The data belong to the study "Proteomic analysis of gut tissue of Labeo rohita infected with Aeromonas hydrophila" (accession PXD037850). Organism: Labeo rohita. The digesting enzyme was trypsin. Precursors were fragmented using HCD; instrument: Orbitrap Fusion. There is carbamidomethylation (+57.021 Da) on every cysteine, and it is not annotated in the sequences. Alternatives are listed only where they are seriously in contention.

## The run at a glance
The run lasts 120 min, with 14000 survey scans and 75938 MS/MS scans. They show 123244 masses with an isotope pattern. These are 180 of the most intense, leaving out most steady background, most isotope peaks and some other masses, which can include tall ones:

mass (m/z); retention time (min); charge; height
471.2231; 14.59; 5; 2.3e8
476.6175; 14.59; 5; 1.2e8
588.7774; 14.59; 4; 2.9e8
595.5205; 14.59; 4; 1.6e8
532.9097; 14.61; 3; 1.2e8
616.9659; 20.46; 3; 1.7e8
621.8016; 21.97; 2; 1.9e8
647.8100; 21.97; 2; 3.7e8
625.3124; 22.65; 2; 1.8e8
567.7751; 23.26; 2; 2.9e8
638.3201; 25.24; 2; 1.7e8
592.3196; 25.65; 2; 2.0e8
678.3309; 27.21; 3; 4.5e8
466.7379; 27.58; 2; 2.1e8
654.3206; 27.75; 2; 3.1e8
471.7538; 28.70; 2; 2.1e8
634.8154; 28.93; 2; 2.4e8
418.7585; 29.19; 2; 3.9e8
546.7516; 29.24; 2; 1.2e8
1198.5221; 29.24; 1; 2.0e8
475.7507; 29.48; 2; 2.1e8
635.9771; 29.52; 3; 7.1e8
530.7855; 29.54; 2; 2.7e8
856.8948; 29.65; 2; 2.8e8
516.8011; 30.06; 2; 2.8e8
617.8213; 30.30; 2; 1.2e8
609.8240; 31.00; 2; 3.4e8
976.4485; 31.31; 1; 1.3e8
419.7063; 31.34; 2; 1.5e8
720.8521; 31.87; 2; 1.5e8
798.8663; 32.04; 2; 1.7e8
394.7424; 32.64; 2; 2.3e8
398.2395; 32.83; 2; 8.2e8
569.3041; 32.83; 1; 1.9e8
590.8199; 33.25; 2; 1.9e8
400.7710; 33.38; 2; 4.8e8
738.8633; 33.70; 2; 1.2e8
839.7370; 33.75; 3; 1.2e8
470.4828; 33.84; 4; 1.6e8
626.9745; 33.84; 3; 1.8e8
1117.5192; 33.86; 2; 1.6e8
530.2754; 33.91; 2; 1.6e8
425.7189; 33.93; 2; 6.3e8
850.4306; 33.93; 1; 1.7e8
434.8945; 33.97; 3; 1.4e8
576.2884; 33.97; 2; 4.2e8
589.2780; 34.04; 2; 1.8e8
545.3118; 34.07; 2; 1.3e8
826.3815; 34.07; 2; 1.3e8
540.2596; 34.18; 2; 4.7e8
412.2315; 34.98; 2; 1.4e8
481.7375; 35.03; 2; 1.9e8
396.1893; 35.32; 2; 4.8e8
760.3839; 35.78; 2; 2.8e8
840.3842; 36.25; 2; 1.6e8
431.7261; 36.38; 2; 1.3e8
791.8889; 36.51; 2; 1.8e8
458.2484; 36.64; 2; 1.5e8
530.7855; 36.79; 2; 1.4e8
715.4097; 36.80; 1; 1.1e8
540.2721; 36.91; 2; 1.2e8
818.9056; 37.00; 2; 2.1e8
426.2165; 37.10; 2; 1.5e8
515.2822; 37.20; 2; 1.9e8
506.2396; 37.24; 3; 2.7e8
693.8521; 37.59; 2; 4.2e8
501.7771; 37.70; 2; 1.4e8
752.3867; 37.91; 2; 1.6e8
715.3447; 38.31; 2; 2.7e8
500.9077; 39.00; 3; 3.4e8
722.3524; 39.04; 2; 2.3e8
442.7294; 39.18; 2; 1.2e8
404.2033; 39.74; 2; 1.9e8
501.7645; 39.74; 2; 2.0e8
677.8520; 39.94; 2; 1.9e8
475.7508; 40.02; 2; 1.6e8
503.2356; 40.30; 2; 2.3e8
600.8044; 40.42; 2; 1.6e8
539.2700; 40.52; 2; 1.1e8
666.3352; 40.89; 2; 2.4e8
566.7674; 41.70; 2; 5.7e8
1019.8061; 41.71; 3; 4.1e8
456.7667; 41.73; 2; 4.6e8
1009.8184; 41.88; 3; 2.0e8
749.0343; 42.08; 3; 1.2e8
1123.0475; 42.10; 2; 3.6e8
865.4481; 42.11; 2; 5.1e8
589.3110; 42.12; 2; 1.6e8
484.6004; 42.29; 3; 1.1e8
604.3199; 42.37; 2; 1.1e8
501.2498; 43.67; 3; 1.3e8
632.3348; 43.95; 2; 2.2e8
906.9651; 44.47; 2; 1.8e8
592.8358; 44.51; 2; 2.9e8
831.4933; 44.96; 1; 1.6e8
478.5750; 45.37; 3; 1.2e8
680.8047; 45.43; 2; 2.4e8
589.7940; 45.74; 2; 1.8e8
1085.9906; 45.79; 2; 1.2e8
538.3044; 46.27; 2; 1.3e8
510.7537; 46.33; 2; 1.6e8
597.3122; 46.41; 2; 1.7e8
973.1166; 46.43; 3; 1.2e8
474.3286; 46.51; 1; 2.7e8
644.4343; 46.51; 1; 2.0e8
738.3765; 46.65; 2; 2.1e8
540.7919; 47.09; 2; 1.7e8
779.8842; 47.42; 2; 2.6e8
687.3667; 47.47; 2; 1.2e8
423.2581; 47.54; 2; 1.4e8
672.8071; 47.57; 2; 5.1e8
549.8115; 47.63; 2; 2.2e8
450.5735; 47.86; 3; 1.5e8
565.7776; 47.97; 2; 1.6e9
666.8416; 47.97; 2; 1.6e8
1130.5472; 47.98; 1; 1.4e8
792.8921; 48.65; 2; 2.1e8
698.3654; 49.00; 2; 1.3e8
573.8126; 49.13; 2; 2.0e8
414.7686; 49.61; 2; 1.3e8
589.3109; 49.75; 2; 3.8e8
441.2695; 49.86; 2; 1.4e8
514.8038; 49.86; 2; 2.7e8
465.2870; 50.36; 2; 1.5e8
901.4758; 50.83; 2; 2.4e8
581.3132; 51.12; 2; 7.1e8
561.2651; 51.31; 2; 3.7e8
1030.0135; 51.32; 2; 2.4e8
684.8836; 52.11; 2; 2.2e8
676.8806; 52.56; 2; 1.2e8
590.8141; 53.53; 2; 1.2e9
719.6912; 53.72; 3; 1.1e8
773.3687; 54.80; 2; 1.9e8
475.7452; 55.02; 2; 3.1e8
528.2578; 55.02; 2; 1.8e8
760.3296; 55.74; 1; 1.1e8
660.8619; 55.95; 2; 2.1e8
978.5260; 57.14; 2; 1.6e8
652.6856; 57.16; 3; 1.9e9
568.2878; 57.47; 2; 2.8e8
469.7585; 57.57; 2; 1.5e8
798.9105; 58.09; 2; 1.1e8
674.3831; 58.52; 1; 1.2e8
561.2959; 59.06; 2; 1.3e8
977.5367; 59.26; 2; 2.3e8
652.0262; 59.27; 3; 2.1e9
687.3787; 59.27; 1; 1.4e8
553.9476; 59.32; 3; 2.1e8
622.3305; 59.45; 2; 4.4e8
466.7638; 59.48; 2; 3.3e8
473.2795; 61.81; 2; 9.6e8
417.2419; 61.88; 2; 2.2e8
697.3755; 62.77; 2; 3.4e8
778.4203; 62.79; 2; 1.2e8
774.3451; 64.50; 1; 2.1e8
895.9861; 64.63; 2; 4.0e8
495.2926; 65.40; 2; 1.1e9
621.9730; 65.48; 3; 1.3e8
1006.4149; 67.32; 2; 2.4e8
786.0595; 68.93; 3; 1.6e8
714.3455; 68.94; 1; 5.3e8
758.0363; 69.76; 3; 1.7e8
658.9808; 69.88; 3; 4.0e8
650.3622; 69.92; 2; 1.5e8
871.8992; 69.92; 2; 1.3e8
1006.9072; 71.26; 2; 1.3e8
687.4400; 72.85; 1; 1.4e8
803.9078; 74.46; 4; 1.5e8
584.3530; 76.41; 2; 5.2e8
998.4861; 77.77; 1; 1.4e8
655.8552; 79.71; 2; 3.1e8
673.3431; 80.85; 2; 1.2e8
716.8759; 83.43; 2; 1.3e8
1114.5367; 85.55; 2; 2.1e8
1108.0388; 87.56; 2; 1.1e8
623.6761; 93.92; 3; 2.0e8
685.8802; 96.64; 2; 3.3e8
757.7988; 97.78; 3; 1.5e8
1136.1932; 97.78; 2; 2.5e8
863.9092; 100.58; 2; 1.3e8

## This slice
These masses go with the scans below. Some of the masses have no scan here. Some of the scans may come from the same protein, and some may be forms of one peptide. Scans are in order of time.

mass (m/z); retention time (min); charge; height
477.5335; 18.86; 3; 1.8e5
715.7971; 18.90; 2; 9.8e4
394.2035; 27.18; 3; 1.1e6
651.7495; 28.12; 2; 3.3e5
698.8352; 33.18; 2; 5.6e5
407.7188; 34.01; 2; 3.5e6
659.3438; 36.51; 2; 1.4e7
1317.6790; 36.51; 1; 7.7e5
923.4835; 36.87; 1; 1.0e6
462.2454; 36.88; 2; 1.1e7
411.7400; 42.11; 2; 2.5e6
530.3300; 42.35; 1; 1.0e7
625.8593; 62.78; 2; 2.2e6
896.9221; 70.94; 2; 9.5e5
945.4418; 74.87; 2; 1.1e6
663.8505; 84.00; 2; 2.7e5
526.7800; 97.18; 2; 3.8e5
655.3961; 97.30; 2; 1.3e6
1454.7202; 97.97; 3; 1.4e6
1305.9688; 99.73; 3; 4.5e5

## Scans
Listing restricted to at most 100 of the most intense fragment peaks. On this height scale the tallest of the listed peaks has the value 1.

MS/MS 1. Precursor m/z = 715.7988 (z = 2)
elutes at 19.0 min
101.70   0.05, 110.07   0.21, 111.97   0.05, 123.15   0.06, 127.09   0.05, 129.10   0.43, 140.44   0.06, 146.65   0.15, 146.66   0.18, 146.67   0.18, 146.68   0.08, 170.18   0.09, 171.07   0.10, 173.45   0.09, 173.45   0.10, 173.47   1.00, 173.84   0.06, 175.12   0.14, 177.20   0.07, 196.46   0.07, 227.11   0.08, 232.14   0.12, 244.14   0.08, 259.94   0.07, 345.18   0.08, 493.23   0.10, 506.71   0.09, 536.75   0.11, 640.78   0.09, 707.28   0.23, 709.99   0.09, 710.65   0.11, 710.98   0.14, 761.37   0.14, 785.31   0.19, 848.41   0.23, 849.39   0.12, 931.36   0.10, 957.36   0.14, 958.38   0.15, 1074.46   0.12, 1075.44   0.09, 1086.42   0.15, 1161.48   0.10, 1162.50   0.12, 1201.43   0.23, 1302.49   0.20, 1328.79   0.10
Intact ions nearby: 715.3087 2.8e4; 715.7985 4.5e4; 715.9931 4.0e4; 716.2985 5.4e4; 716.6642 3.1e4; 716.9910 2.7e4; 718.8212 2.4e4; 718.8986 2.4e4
Annotation: y1 at 175.12; y2 at 232.14; b3 at 345.18; prec-NH3++ at 707.28; y6 at 785.31; y8 at 957.36; y9 at 1086.42; y10 at 1201.43; y11 at 1302.49
Sequence: KTDEGDYTCEGR, confident

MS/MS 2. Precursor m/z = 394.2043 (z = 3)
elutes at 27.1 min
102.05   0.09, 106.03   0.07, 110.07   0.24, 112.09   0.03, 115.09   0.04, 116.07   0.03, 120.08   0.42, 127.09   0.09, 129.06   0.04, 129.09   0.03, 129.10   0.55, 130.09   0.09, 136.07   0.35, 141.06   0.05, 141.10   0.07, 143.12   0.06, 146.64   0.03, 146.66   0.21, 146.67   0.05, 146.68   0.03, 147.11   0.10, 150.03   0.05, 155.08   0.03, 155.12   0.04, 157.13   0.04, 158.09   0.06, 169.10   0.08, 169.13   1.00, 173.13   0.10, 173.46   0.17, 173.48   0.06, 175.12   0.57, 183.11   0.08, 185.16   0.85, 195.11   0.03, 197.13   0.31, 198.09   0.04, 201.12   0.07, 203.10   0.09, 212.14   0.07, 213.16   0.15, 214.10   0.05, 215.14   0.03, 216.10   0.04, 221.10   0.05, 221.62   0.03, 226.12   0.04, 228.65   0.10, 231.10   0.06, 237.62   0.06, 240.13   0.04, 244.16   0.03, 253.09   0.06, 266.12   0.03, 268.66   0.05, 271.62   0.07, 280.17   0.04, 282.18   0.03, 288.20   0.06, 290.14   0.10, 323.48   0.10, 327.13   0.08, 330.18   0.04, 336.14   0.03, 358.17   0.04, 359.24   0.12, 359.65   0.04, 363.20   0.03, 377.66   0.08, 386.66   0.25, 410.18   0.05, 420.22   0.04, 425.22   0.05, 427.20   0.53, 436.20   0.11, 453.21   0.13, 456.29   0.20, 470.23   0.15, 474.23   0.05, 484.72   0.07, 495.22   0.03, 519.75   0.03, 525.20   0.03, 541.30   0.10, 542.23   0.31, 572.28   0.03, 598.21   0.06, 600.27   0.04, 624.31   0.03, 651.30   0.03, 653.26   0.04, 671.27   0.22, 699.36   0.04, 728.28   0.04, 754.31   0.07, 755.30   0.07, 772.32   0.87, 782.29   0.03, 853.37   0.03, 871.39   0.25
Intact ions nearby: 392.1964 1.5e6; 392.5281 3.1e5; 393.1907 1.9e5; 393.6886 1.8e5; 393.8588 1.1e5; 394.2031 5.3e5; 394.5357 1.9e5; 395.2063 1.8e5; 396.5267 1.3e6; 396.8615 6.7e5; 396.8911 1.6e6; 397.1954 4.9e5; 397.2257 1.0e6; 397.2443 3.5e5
Annotation: immonium E at 102.05; immonium H at 110.07; immonium R-NH3 at 112.09; y1-NH3 at 158.09; internal-VP-CO at 169.13; internal-VT-CO at 173.13; y1 at 175.12; internal-VT-H2O at 183.11; a2 at 185.16; internal-VP at 197.13; internal-VT at 201.12; internal-TE-CO at 203.10; b2 at 213.16; y3++ at 214.10; internal-TE at 231.10; internal-DH at 253.09; y4++ at 271.62; y2 at 290.14; y8+++ at 323.48; y5-H2O++ at 327.13; y5++ at 336.14; y6-H2O++ at 377.66; y6++ at 386.66; y3-NH3 at 410.18; y3 at 427.20; y7++ at 436.20; y8++ at 484.72; y4-NH3 at 525.20; y4 at 542.23; y5-H2O at 653.26; y5 at 671.27; y6-H2O at 754.31; y6-NH3 at 755.30; y6 at 772.32; y7-H2O at 853.37; y7 at 871.39
Sequence: LVPVTEDHDR, confident

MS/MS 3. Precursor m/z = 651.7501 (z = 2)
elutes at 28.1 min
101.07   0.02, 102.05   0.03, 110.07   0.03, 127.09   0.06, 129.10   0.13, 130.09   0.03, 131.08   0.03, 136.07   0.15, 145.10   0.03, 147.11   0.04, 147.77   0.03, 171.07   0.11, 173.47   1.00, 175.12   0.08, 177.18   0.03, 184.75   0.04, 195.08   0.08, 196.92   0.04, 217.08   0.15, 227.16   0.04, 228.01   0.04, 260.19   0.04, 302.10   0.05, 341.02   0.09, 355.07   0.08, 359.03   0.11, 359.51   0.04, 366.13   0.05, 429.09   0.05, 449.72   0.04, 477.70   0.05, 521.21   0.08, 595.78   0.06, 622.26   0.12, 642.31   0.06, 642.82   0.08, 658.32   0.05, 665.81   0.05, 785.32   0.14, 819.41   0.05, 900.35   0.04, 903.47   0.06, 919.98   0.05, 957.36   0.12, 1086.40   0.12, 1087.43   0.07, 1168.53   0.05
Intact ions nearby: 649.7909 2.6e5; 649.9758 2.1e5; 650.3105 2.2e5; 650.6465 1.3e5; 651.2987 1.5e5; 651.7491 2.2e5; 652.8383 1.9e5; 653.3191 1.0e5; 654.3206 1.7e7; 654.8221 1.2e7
Compared with scan 1, the neutral mass is about 128.10 Da lighter. The peaks in common include scan 1's y1, y6, y8 and y9. Moved by the same mass: that scan's b3 to 217.08 (b2 here).
Annotation: immonium E at 102.05; immonium Y at 136.07; y1 at 175.12; b2 at 217.08; y4 at 521.21; y5 at 622.26; y6 at 785.32; y7 at 900.35; y8 at 957.36; y9 at 1086.40
Sequence: TDEGDYTCEGR, confident

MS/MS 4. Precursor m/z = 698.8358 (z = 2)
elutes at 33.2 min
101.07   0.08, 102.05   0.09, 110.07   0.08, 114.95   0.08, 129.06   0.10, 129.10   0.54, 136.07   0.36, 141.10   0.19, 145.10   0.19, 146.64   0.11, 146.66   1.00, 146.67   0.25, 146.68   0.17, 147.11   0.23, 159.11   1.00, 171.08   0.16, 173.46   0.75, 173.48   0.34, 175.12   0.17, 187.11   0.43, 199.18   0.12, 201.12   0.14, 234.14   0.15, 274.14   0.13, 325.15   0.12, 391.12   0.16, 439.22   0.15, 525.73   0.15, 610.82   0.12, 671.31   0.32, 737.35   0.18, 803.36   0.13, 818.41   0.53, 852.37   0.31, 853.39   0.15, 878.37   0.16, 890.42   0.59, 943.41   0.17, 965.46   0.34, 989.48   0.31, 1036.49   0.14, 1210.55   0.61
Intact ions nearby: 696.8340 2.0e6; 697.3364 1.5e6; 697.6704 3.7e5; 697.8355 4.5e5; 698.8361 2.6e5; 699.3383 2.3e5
Annotation: immonium E at 102.05; y1-H2O at 129.10; y1 at 147.11; a2 at 159.11; b2 at 187.11; b3 at 274.14; y6 at 737.35; y7 at 852.37; y8 at 965.46; y9 at 1036.49; y11 at 1210.55
Sequence: SVSSALDDSEMKK, confident

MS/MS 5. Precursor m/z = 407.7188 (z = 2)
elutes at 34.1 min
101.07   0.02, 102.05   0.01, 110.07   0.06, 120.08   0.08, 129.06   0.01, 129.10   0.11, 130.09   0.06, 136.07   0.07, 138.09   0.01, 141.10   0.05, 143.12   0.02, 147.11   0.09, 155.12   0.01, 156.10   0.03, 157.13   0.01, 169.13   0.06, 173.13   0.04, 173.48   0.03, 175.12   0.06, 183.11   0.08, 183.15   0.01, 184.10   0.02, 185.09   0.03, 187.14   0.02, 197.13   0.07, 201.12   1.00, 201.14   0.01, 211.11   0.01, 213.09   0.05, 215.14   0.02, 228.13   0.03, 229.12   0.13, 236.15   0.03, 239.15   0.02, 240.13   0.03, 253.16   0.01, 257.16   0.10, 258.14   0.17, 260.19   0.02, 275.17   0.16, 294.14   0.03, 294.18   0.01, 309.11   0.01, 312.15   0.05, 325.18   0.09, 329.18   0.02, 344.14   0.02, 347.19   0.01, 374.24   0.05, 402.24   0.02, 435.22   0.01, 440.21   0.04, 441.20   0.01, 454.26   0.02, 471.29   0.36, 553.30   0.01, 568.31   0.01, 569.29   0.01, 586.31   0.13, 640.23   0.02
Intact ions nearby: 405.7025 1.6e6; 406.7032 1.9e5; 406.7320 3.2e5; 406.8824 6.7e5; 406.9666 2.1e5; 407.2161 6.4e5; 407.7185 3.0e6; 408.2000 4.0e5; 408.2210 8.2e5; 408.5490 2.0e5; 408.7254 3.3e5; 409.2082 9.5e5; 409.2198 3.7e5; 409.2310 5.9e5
Annotation: immonium Q at 101.07; y1-H2O at 129.10; y1-NH3 at 130.09; y1 at 147.11; internal-PV-CO at 169.13; internal-DP-CO at 185.09; internal-PV at 197.13; a2 at 201.12; b2-H2O at 211.11; internal-DP at 213.09; internal-VQ at 228.13; b2 at 229.12; y4++ at 236.15; y2-H2O at 257.16; y2-NH3 at 258.14; y2 at 275.17; internal-DPV at 312.15; internal-PVQ at 325.18; b3 at 344.14; y3 at 374.24; internal-DPVQ at 440.21; y4-NH3 at 454.26; y4 at 471.29; y5-H2O at 568.31; y5-NH3 at 569.29; y5 at 586.31
Sequence: DLDPVQK, confident

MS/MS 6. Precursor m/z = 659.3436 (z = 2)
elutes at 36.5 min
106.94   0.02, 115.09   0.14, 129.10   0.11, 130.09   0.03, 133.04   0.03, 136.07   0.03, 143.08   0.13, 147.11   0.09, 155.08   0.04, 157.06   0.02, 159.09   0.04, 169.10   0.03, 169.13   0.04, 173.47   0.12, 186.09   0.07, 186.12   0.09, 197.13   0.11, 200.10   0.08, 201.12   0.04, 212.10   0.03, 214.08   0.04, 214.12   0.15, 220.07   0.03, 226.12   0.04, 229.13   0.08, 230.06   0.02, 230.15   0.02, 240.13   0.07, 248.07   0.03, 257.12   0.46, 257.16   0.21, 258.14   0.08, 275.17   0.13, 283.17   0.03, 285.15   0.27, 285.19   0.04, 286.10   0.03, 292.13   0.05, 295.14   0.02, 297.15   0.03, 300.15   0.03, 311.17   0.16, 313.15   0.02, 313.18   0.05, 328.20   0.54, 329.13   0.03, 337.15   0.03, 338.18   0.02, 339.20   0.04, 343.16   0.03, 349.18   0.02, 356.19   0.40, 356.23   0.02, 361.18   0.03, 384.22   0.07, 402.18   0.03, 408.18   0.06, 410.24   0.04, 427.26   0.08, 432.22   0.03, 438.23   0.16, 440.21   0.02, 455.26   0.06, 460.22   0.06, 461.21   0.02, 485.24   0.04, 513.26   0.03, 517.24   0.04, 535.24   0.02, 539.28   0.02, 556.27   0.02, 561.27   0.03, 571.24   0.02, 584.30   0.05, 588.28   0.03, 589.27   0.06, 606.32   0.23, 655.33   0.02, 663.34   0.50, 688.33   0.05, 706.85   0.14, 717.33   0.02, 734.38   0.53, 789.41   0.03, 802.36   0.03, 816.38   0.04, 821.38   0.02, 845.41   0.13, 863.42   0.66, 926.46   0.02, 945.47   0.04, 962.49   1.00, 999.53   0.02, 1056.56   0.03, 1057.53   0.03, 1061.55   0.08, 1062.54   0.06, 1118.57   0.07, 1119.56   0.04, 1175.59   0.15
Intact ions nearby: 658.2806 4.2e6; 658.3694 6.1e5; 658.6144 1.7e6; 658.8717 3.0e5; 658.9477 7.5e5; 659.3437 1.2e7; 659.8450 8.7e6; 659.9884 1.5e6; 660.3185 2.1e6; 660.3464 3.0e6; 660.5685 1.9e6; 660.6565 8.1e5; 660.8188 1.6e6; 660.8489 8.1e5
Annotation: a2 at 115.09; y1-H2O at 129.10; y1-NH3 at 130.09; immonium Y at 136.07; b2 at 143.08; y1 at 147.11; internal-GP at 155.08; internal-PA at 169.10; internal-AGG at 186.09; b3 at 200.10; internal-GGV at 214.12; internal-AGP at 226.12; a4 at 229.13; b4 at 257.12; y2-H2O at 257.16; y2-NH3 at 258.14; y2 at 275.17; internal-AGGV at 285.15; internal-YQ at 292.13; internal-AGPA at 297.15; internal-VEA at 300.15; internal-GGVV at 313.18; a5 at 328.20; b5-H2O at 338.18; b5 at 356.19; a6 at 427.26; y3 at 438.23; b6 at 455.26; internal-PAYQ at 460.22; b7 at 584.30; y5 at 606.32; y6 at 663.34; y7 at 734.38; y8-H2O at 845.41; y8 at 863.42; y9 at 962.49; y10 at 1061.55; y11 at 1118.57; y12 at 1175.59
Sequence: AAGGVVEAGPAYQK, confident

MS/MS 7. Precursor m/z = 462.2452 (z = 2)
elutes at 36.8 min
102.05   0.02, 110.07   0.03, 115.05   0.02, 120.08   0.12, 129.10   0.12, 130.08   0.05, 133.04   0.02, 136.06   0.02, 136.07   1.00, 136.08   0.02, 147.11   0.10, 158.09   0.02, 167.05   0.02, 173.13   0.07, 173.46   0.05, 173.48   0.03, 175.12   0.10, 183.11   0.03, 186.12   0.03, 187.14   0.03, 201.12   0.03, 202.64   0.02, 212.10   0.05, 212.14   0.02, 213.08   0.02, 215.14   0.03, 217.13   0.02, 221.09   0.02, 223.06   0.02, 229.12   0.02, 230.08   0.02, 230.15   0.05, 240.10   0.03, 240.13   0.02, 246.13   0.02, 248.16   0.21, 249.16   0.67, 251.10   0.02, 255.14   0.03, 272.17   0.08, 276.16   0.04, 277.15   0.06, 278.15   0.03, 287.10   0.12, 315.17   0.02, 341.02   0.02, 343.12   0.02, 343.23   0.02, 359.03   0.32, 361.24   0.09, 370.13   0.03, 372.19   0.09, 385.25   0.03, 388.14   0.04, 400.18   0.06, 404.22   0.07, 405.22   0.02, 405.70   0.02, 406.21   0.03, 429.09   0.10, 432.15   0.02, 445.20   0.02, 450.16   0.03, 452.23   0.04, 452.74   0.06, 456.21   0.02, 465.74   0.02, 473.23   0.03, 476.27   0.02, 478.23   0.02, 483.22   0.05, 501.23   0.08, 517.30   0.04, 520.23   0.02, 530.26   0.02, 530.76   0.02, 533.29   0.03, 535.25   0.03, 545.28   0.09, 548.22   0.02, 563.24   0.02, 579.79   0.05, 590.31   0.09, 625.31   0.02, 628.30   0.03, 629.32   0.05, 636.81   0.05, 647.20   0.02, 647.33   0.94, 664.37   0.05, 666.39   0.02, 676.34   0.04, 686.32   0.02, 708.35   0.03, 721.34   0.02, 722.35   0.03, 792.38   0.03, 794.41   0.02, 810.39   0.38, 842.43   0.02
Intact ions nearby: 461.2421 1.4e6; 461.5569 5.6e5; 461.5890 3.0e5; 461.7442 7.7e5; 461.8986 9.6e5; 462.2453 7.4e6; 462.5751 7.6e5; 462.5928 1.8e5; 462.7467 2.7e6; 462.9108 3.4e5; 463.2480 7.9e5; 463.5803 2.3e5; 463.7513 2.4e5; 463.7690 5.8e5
Annotation: internal-GG at 115.05; y1-H2O at 129.10; y1-NH3 at 130.08; immonium Y at 136.07; y1 at 147.11; internal-LT-CO at 187.14; internal-DL-CO at 201.12; internal-LT at 215.14; internal-YG at 221.09; internal-DL at 229.12; internal-GGD at 230.08; y2-H2O at 230.15; y2 at 248.16; a2 at 249.16; b2 at 277.15; internal-GGGD at 287.10; y7-H2O++ at 315.17; y3-H2O at 343.23; y3 at 361.24; y8++ at 405.70; y4 at 476.27; y5 at 533.29; a6 at 535.25; b6 at 563.24; y6 at 590.31; y7-H2O at 629.32; y7 at 647.33; y8-H2O at 792.38; y8 at 810.39
Sequence: LYGGGDLTK, confident

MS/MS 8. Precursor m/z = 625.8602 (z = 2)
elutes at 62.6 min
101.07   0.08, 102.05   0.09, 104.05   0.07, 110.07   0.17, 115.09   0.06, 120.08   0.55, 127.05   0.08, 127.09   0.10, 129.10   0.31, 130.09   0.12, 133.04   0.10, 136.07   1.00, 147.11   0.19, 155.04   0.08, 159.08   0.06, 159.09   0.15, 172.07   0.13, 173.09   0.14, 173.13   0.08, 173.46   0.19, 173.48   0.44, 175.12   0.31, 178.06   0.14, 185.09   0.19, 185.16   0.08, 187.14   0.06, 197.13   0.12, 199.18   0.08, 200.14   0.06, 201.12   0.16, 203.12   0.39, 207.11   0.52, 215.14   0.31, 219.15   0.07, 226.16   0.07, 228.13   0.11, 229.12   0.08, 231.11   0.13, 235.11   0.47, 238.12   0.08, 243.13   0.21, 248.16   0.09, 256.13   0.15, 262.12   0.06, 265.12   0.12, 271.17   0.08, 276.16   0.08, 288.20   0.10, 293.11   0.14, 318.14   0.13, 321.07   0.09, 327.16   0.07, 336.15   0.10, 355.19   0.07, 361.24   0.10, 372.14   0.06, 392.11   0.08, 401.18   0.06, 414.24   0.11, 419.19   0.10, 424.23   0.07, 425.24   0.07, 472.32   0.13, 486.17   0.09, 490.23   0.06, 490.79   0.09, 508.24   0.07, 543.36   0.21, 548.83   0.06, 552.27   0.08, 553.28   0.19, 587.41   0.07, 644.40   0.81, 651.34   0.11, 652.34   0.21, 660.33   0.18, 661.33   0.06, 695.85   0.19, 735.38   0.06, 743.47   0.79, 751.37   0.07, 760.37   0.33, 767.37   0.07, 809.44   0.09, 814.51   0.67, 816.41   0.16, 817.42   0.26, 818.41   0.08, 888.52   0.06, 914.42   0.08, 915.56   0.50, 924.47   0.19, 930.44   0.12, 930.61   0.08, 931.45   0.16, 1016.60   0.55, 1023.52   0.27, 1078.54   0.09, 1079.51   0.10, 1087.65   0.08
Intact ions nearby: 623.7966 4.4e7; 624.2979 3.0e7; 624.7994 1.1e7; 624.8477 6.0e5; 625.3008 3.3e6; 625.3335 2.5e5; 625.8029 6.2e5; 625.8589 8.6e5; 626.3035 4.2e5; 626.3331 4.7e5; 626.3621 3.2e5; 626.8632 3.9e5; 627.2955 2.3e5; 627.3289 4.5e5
Annotation: immonium Y at 136.07; y1 at 175.12; a2 at 207.11; b2 at 235.11; y2-NH3 at 271.17; y2 at 288.20; b3-H2O at 318.14; b3 at 336.15; b4-H2O at 419.19; y4 at 472.32; b5-H2O at 490.23; y5 at 543.36; y6 at 644.40; y7 at 743.47; y8 at 814.51; y9 at 915.56; y10 at 1016.60; y11 at 1087.65
Sequence: YATTAVTAAILR, confident

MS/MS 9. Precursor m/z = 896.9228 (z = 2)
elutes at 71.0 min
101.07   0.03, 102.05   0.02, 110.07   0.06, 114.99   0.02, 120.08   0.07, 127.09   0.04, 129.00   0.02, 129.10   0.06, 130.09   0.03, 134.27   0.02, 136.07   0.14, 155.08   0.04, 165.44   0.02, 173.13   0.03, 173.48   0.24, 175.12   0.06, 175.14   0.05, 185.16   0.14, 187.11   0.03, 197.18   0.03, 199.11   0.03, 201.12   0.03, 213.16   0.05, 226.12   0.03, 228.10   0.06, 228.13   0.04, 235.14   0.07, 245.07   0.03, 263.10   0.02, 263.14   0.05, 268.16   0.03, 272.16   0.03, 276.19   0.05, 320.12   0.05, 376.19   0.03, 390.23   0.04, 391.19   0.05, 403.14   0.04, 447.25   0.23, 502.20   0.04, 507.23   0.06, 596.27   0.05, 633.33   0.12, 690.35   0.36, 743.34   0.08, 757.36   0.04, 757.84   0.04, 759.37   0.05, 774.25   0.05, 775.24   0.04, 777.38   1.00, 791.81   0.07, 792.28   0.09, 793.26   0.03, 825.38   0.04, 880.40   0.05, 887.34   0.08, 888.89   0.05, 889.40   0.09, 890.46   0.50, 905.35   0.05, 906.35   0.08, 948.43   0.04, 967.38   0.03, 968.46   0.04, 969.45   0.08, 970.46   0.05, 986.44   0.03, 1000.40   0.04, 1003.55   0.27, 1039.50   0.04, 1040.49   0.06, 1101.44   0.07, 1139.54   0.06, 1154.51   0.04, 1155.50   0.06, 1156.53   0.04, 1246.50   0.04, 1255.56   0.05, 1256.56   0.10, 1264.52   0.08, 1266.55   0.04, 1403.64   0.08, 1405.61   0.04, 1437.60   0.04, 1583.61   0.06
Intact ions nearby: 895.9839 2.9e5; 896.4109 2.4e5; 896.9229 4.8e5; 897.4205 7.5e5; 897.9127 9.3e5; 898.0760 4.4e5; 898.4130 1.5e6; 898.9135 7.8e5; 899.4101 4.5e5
Annotation: immonium Q at 101.07; immonium F at 120.08; immonium Y at 136.07; y1 at 175.12; a2 at 235.14; b2 at 263.14; b3 at 391.19; y4 at 507.23; b7 at 825.38; y8 at 968.46; y9 at 1039.50; y10 at 1154.51; b10-H2O at 1155.50; y11 at 1255.56
Sequence: YVQFTDAGQYLCTAR, probable

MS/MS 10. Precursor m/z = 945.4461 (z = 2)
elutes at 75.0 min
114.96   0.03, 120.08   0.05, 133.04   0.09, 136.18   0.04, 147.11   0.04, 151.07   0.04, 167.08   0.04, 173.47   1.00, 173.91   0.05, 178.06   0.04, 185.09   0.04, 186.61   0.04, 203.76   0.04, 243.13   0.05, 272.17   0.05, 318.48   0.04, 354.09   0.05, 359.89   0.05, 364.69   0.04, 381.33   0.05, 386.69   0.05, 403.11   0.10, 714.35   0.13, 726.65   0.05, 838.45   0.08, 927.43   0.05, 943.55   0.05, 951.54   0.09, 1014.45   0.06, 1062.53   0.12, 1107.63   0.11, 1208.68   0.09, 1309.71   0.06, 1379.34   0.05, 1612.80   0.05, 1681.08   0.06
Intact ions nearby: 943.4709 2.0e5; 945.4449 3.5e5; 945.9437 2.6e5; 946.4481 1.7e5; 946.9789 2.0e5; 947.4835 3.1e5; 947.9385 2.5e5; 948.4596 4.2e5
Annotation: immonium F at 120.08; immonium C(cam) at 133.04; y1 at 147.11; b3-H2O at 403.11; y7 at 838.45; y8 at 951.54; y10 at 1107.63; y11 at 1208.68; y12 at 1309.71
Sequence: EMCCTTGVLQTTTLFK, probable

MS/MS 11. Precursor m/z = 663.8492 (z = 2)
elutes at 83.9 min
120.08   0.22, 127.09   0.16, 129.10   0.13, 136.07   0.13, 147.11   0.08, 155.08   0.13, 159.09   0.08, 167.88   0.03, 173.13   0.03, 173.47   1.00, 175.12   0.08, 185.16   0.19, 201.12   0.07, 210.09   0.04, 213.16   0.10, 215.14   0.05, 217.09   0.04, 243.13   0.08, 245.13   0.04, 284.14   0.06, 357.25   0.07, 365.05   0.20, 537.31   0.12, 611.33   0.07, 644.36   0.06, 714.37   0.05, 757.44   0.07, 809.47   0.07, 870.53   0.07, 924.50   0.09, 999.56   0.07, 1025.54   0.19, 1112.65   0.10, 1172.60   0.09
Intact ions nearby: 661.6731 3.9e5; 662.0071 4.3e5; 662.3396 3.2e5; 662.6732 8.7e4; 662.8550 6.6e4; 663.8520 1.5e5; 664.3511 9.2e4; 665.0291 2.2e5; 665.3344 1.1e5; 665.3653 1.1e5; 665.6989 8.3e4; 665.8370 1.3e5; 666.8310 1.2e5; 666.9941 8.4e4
Annotation: immonium F at 120.08; a2 at 127.09; y1-H2O at 129.10; immonium Y at 136.07; y1 at 147.11; b2 at 155.08; b3-H2O at 284.14; y5 at 611.33; y7 at 809.47; y8 at 924.50; y9 at 1025.54; y10 at 1172.60
Sequence: GPFTDVVTSYLK, confident

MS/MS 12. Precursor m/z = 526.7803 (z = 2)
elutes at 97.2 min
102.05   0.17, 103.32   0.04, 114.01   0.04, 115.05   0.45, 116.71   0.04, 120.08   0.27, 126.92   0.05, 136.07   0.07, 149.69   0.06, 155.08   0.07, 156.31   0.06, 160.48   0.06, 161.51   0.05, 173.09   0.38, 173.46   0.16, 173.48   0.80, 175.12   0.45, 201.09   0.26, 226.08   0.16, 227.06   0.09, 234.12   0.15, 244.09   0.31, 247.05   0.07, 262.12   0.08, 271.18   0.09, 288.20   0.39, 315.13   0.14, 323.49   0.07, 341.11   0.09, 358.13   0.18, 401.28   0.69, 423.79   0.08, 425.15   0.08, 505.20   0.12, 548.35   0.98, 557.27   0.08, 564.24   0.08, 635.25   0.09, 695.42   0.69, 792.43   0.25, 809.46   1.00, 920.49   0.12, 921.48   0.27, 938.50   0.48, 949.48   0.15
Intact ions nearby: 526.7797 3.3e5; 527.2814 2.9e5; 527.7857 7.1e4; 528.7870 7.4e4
Annotation: immonium E at 102.05; b1 at 115.05; immonium F at 120.08; y1 at 175.12; b2-H2O at 226.08; internal-NF-CO at 234.12; b2 at 244.09; internal-NF at 262.12; y2-NH3 at 271.18; y2 at 288.20; b3-NH3 at 341.11; b3 at 358.13; y3 at 401.28; b4 at 505.20; y4 at 548.35; b5-NH3 at 635.25; y5 at 695.42; y6-NH3 at 792.43; y6 at 809.46; y7-H2O at 920.49; y7-NH3 at 921.48; y7 at 938.50
Sequence: (carb)-AENFFILR, probable

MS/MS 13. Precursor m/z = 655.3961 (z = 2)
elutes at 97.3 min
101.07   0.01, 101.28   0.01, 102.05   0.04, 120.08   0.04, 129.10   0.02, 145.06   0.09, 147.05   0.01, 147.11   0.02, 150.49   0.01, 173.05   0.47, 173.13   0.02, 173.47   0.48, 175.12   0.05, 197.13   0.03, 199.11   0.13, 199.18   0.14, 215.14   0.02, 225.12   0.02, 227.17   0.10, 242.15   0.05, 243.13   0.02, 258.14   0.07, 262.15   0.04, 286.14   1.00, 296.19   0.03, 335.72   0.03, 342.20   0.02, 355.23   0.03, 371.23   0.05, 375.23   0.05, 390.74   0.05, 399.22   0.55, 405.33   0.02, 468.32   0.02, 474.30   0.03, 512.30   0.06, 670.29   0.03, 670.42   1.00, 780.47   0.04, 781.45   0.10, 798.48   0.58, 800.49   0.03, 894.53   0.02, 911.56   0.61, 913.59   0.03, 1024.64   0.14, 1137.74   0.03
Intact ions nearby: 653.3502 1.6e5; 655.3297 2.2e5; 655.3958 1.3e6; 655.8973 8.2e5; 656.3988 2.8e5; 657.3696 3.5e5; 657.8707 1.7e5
Annotation: immonium Q at 101.07; immonium E at 102.05; a1 at 145.06; b1 at 173.05; y1 at 175.12; internal-PV at 197.13; internal-LL-CO at 199.18; internal-LL at 227.17; internal-LQ at 242.15; a2 at 258.14; y2 at 262.15; b2 at 286.14; internal-PVV at 296.19; y6++ at 335.72; internal-LLQ at 355.23; a3 at 371.23; y3 at 375.23; y7-H2O++ at 390.74; b3 at 399.22; internal-LLLQ at 468.32; y4 at 474.30; b4 at 512.30; y6 at 670.42; y7-H2O at 780.47; y7-NH3 at 781.45; y7 at 798.48; y8-NH3 at 894.53; y8 at 911.56; y9 at 1024.64; y10 at 1137.74
Sequence: (carb)-ELLLQPVVISR, probable

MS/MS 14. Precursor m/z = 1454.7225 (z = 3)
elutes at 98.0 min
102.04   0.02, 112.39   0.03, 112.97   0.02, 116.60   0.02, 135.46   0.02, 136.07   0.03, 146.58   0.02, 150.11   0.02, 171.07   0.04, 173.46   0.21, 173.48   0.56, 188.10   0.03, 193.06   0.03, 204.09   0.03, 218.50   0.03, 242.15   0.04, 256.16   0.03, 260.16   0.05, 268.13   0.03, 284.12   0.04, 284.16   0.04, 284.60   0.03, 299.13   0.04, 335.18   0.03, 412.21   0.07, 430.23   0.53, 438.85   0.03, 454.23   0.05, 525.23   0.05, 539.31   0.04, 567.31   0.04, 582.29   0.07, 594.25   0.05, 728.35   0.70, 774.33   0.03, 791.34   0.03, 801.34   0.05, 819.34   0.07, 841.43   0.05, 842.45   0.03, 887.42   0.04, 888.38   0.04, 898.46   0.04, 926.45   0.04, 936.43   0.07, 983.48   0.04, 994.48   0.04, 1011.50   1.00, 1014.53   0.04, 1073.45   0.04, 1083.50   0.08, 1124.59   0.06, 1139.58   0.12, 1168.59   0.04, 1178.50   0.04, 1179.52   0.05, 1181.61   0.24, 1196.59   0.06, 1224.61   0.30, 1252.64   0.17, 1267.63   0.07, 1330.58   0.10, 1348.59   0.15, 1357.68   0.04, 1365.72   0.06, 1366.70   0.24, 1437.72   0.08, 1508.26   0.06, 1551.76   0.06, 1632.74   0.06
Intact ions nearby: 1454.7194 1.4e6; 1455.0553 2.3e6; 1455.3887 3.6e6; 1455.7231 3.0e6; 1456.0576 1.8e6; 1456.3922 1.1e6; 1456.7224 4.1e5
Annotation: none made
Sequence: unidentified

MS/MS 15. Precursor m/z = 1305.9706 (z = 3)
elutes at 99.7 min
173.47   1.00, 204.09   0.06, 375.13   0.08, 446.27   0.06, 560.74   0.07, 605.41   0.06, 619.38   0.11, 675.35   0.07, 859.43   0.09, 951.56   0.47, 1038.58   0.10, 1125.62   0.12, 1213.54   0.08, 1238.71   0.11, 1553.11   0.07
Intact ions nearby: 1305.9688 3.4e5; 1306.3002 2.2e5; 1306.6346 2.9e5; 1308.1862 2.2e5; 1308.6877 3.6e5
Annotation: internal-CDV at 375.13; y3 at 446.27; b6 at 675.35; b8 at 859.43; y8 at 951.56; y9 at 1038.58; y10 at 1125.62; y11 at 1238.71
Sequence: LTFQNAPSPQEFNEGDDADIICDVISSPPPTIIWK as its M+1 isotope, possible

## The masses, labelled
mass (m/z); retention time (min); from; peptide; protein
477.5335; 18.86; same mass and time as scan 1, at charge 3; KTDEGDYTCEGR; Neural cell adhesion molecule 1-like isoform X7 (A0A498NCZ9)
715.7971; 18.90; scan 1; KTDEGDYTCEGR; Neural cell adhesion molecule 1-like isoform X7 (A0A498NCZ9)
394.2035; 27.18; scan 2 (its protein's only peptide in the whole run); LVPVTEDHDR; Flavin reductase (NADPH) (A0A498MNG1) (rests on one peptide)
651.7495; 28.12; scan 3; TDEGDYTCEGR; Neural cell adhesion molecule 1-like isoform X7 (A0A498NCZ9)
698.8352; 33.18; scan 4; SVSSALDDSEMKK; Vesicle-associated membrane protein-associated protein A (A0ABQ8MYY4)
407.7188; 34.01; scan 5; DLDPVQK; ATP synthase-coupling factor 6, mitochondrial (A0A498NZF5)
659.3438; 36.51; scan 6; AAGGVVEAGPAYQK; ATP synthase-coupling factor 6, mitochondrial (A0A498NZF5)
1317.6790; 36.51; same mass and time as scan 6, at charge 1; AAGGVVEAGPAYQK; ATP synthase-coupling factor 6, mitochondrial (A0A498NZF5)
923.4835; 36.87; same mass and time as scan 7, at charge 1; LYGGGDLTK; ATP synthase-coupling factor 6, mitochondrial (A0A498NZF5)
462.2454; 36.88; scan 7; LYGGGDLTK; ATP synthase-coupling factor 6, mitochondrial (A0A498NZF5)
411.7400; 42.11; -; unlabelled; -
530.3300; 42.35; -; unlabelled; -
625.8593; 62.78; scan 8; YATTAVTAAILR; Aspartyl aminopeptidase (A0A498NP43)
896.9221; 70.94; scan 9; YVQFTDAGQYLCTAR; Neural cell adhesion molecule 1-like isoform X7 (A0A498NCZ9)
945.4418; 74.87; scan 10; EMCCTTGVLQTTTLFK; Aspartyl aminopeptidase (A0A498NP43)
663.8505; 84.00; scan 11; GPFTDVVTSYLK; Vesicle-associated membrane protein-associated protein A (A0ABQ8MYY4)
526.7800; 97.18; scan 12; (carb)-AENFFILR; Actin-related protein 2/3 complex subunit 4 (A0ABQ8M906)
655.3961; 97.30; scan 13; (carb)-ELLLQPVVISR; Actin-related protein 2/3 complex subunit 4 (A0ABQ8M906)
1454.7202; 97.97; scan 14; unlabelled; -
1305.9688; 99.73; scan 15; LTFQNAPSPQEFNEGDDADIICDVISSPPPTIIWK as its M+1 isotope (uncertain); Neural cell adhesion molecule 1-like isoform X7 (A0A498NCZ9), if the peptide is right

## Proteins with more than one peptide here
- Scans 1, 3 and 9: 3 peptides of Neural cell adhesion molecule 1-like isoform X7 (ROHU_020500, A0A498NCZ9). These scans cover residues 165-176 and 355-369 of its 992 residues. Scan 15 may belong here too.
- Scans 4 and 11: 2 peptides of Vesicle-associated membrane protein-associated protein A (H4Q32_004668, A0ABQ8MYY4). These scans cover residues 58-69 and 351-363 of its 439 residues.
- Scans 5, 6 and 7: 3 peptides of ATP synthase-coupling factor 6, mitochondrial (ROHU_002711, A0A498NZF5). These scans cover residues 37-43, 58-71 and 83-91 of its 108 residues.
- Scans 8 and 10: 2 peptides of Aspartyl aminopeptidase (ROHU_036041, A0A498NP43). These scans cover residues 212-223 and 275-290 of its 1050 residues.
- Scans 12 and 13: 2 peptides of Actin-related protein 2/3 complex subunit 4 (H4Q32_023650, A0ABQ8M906). These scans cover residues 96-106 and 149-156 of its 227 residues.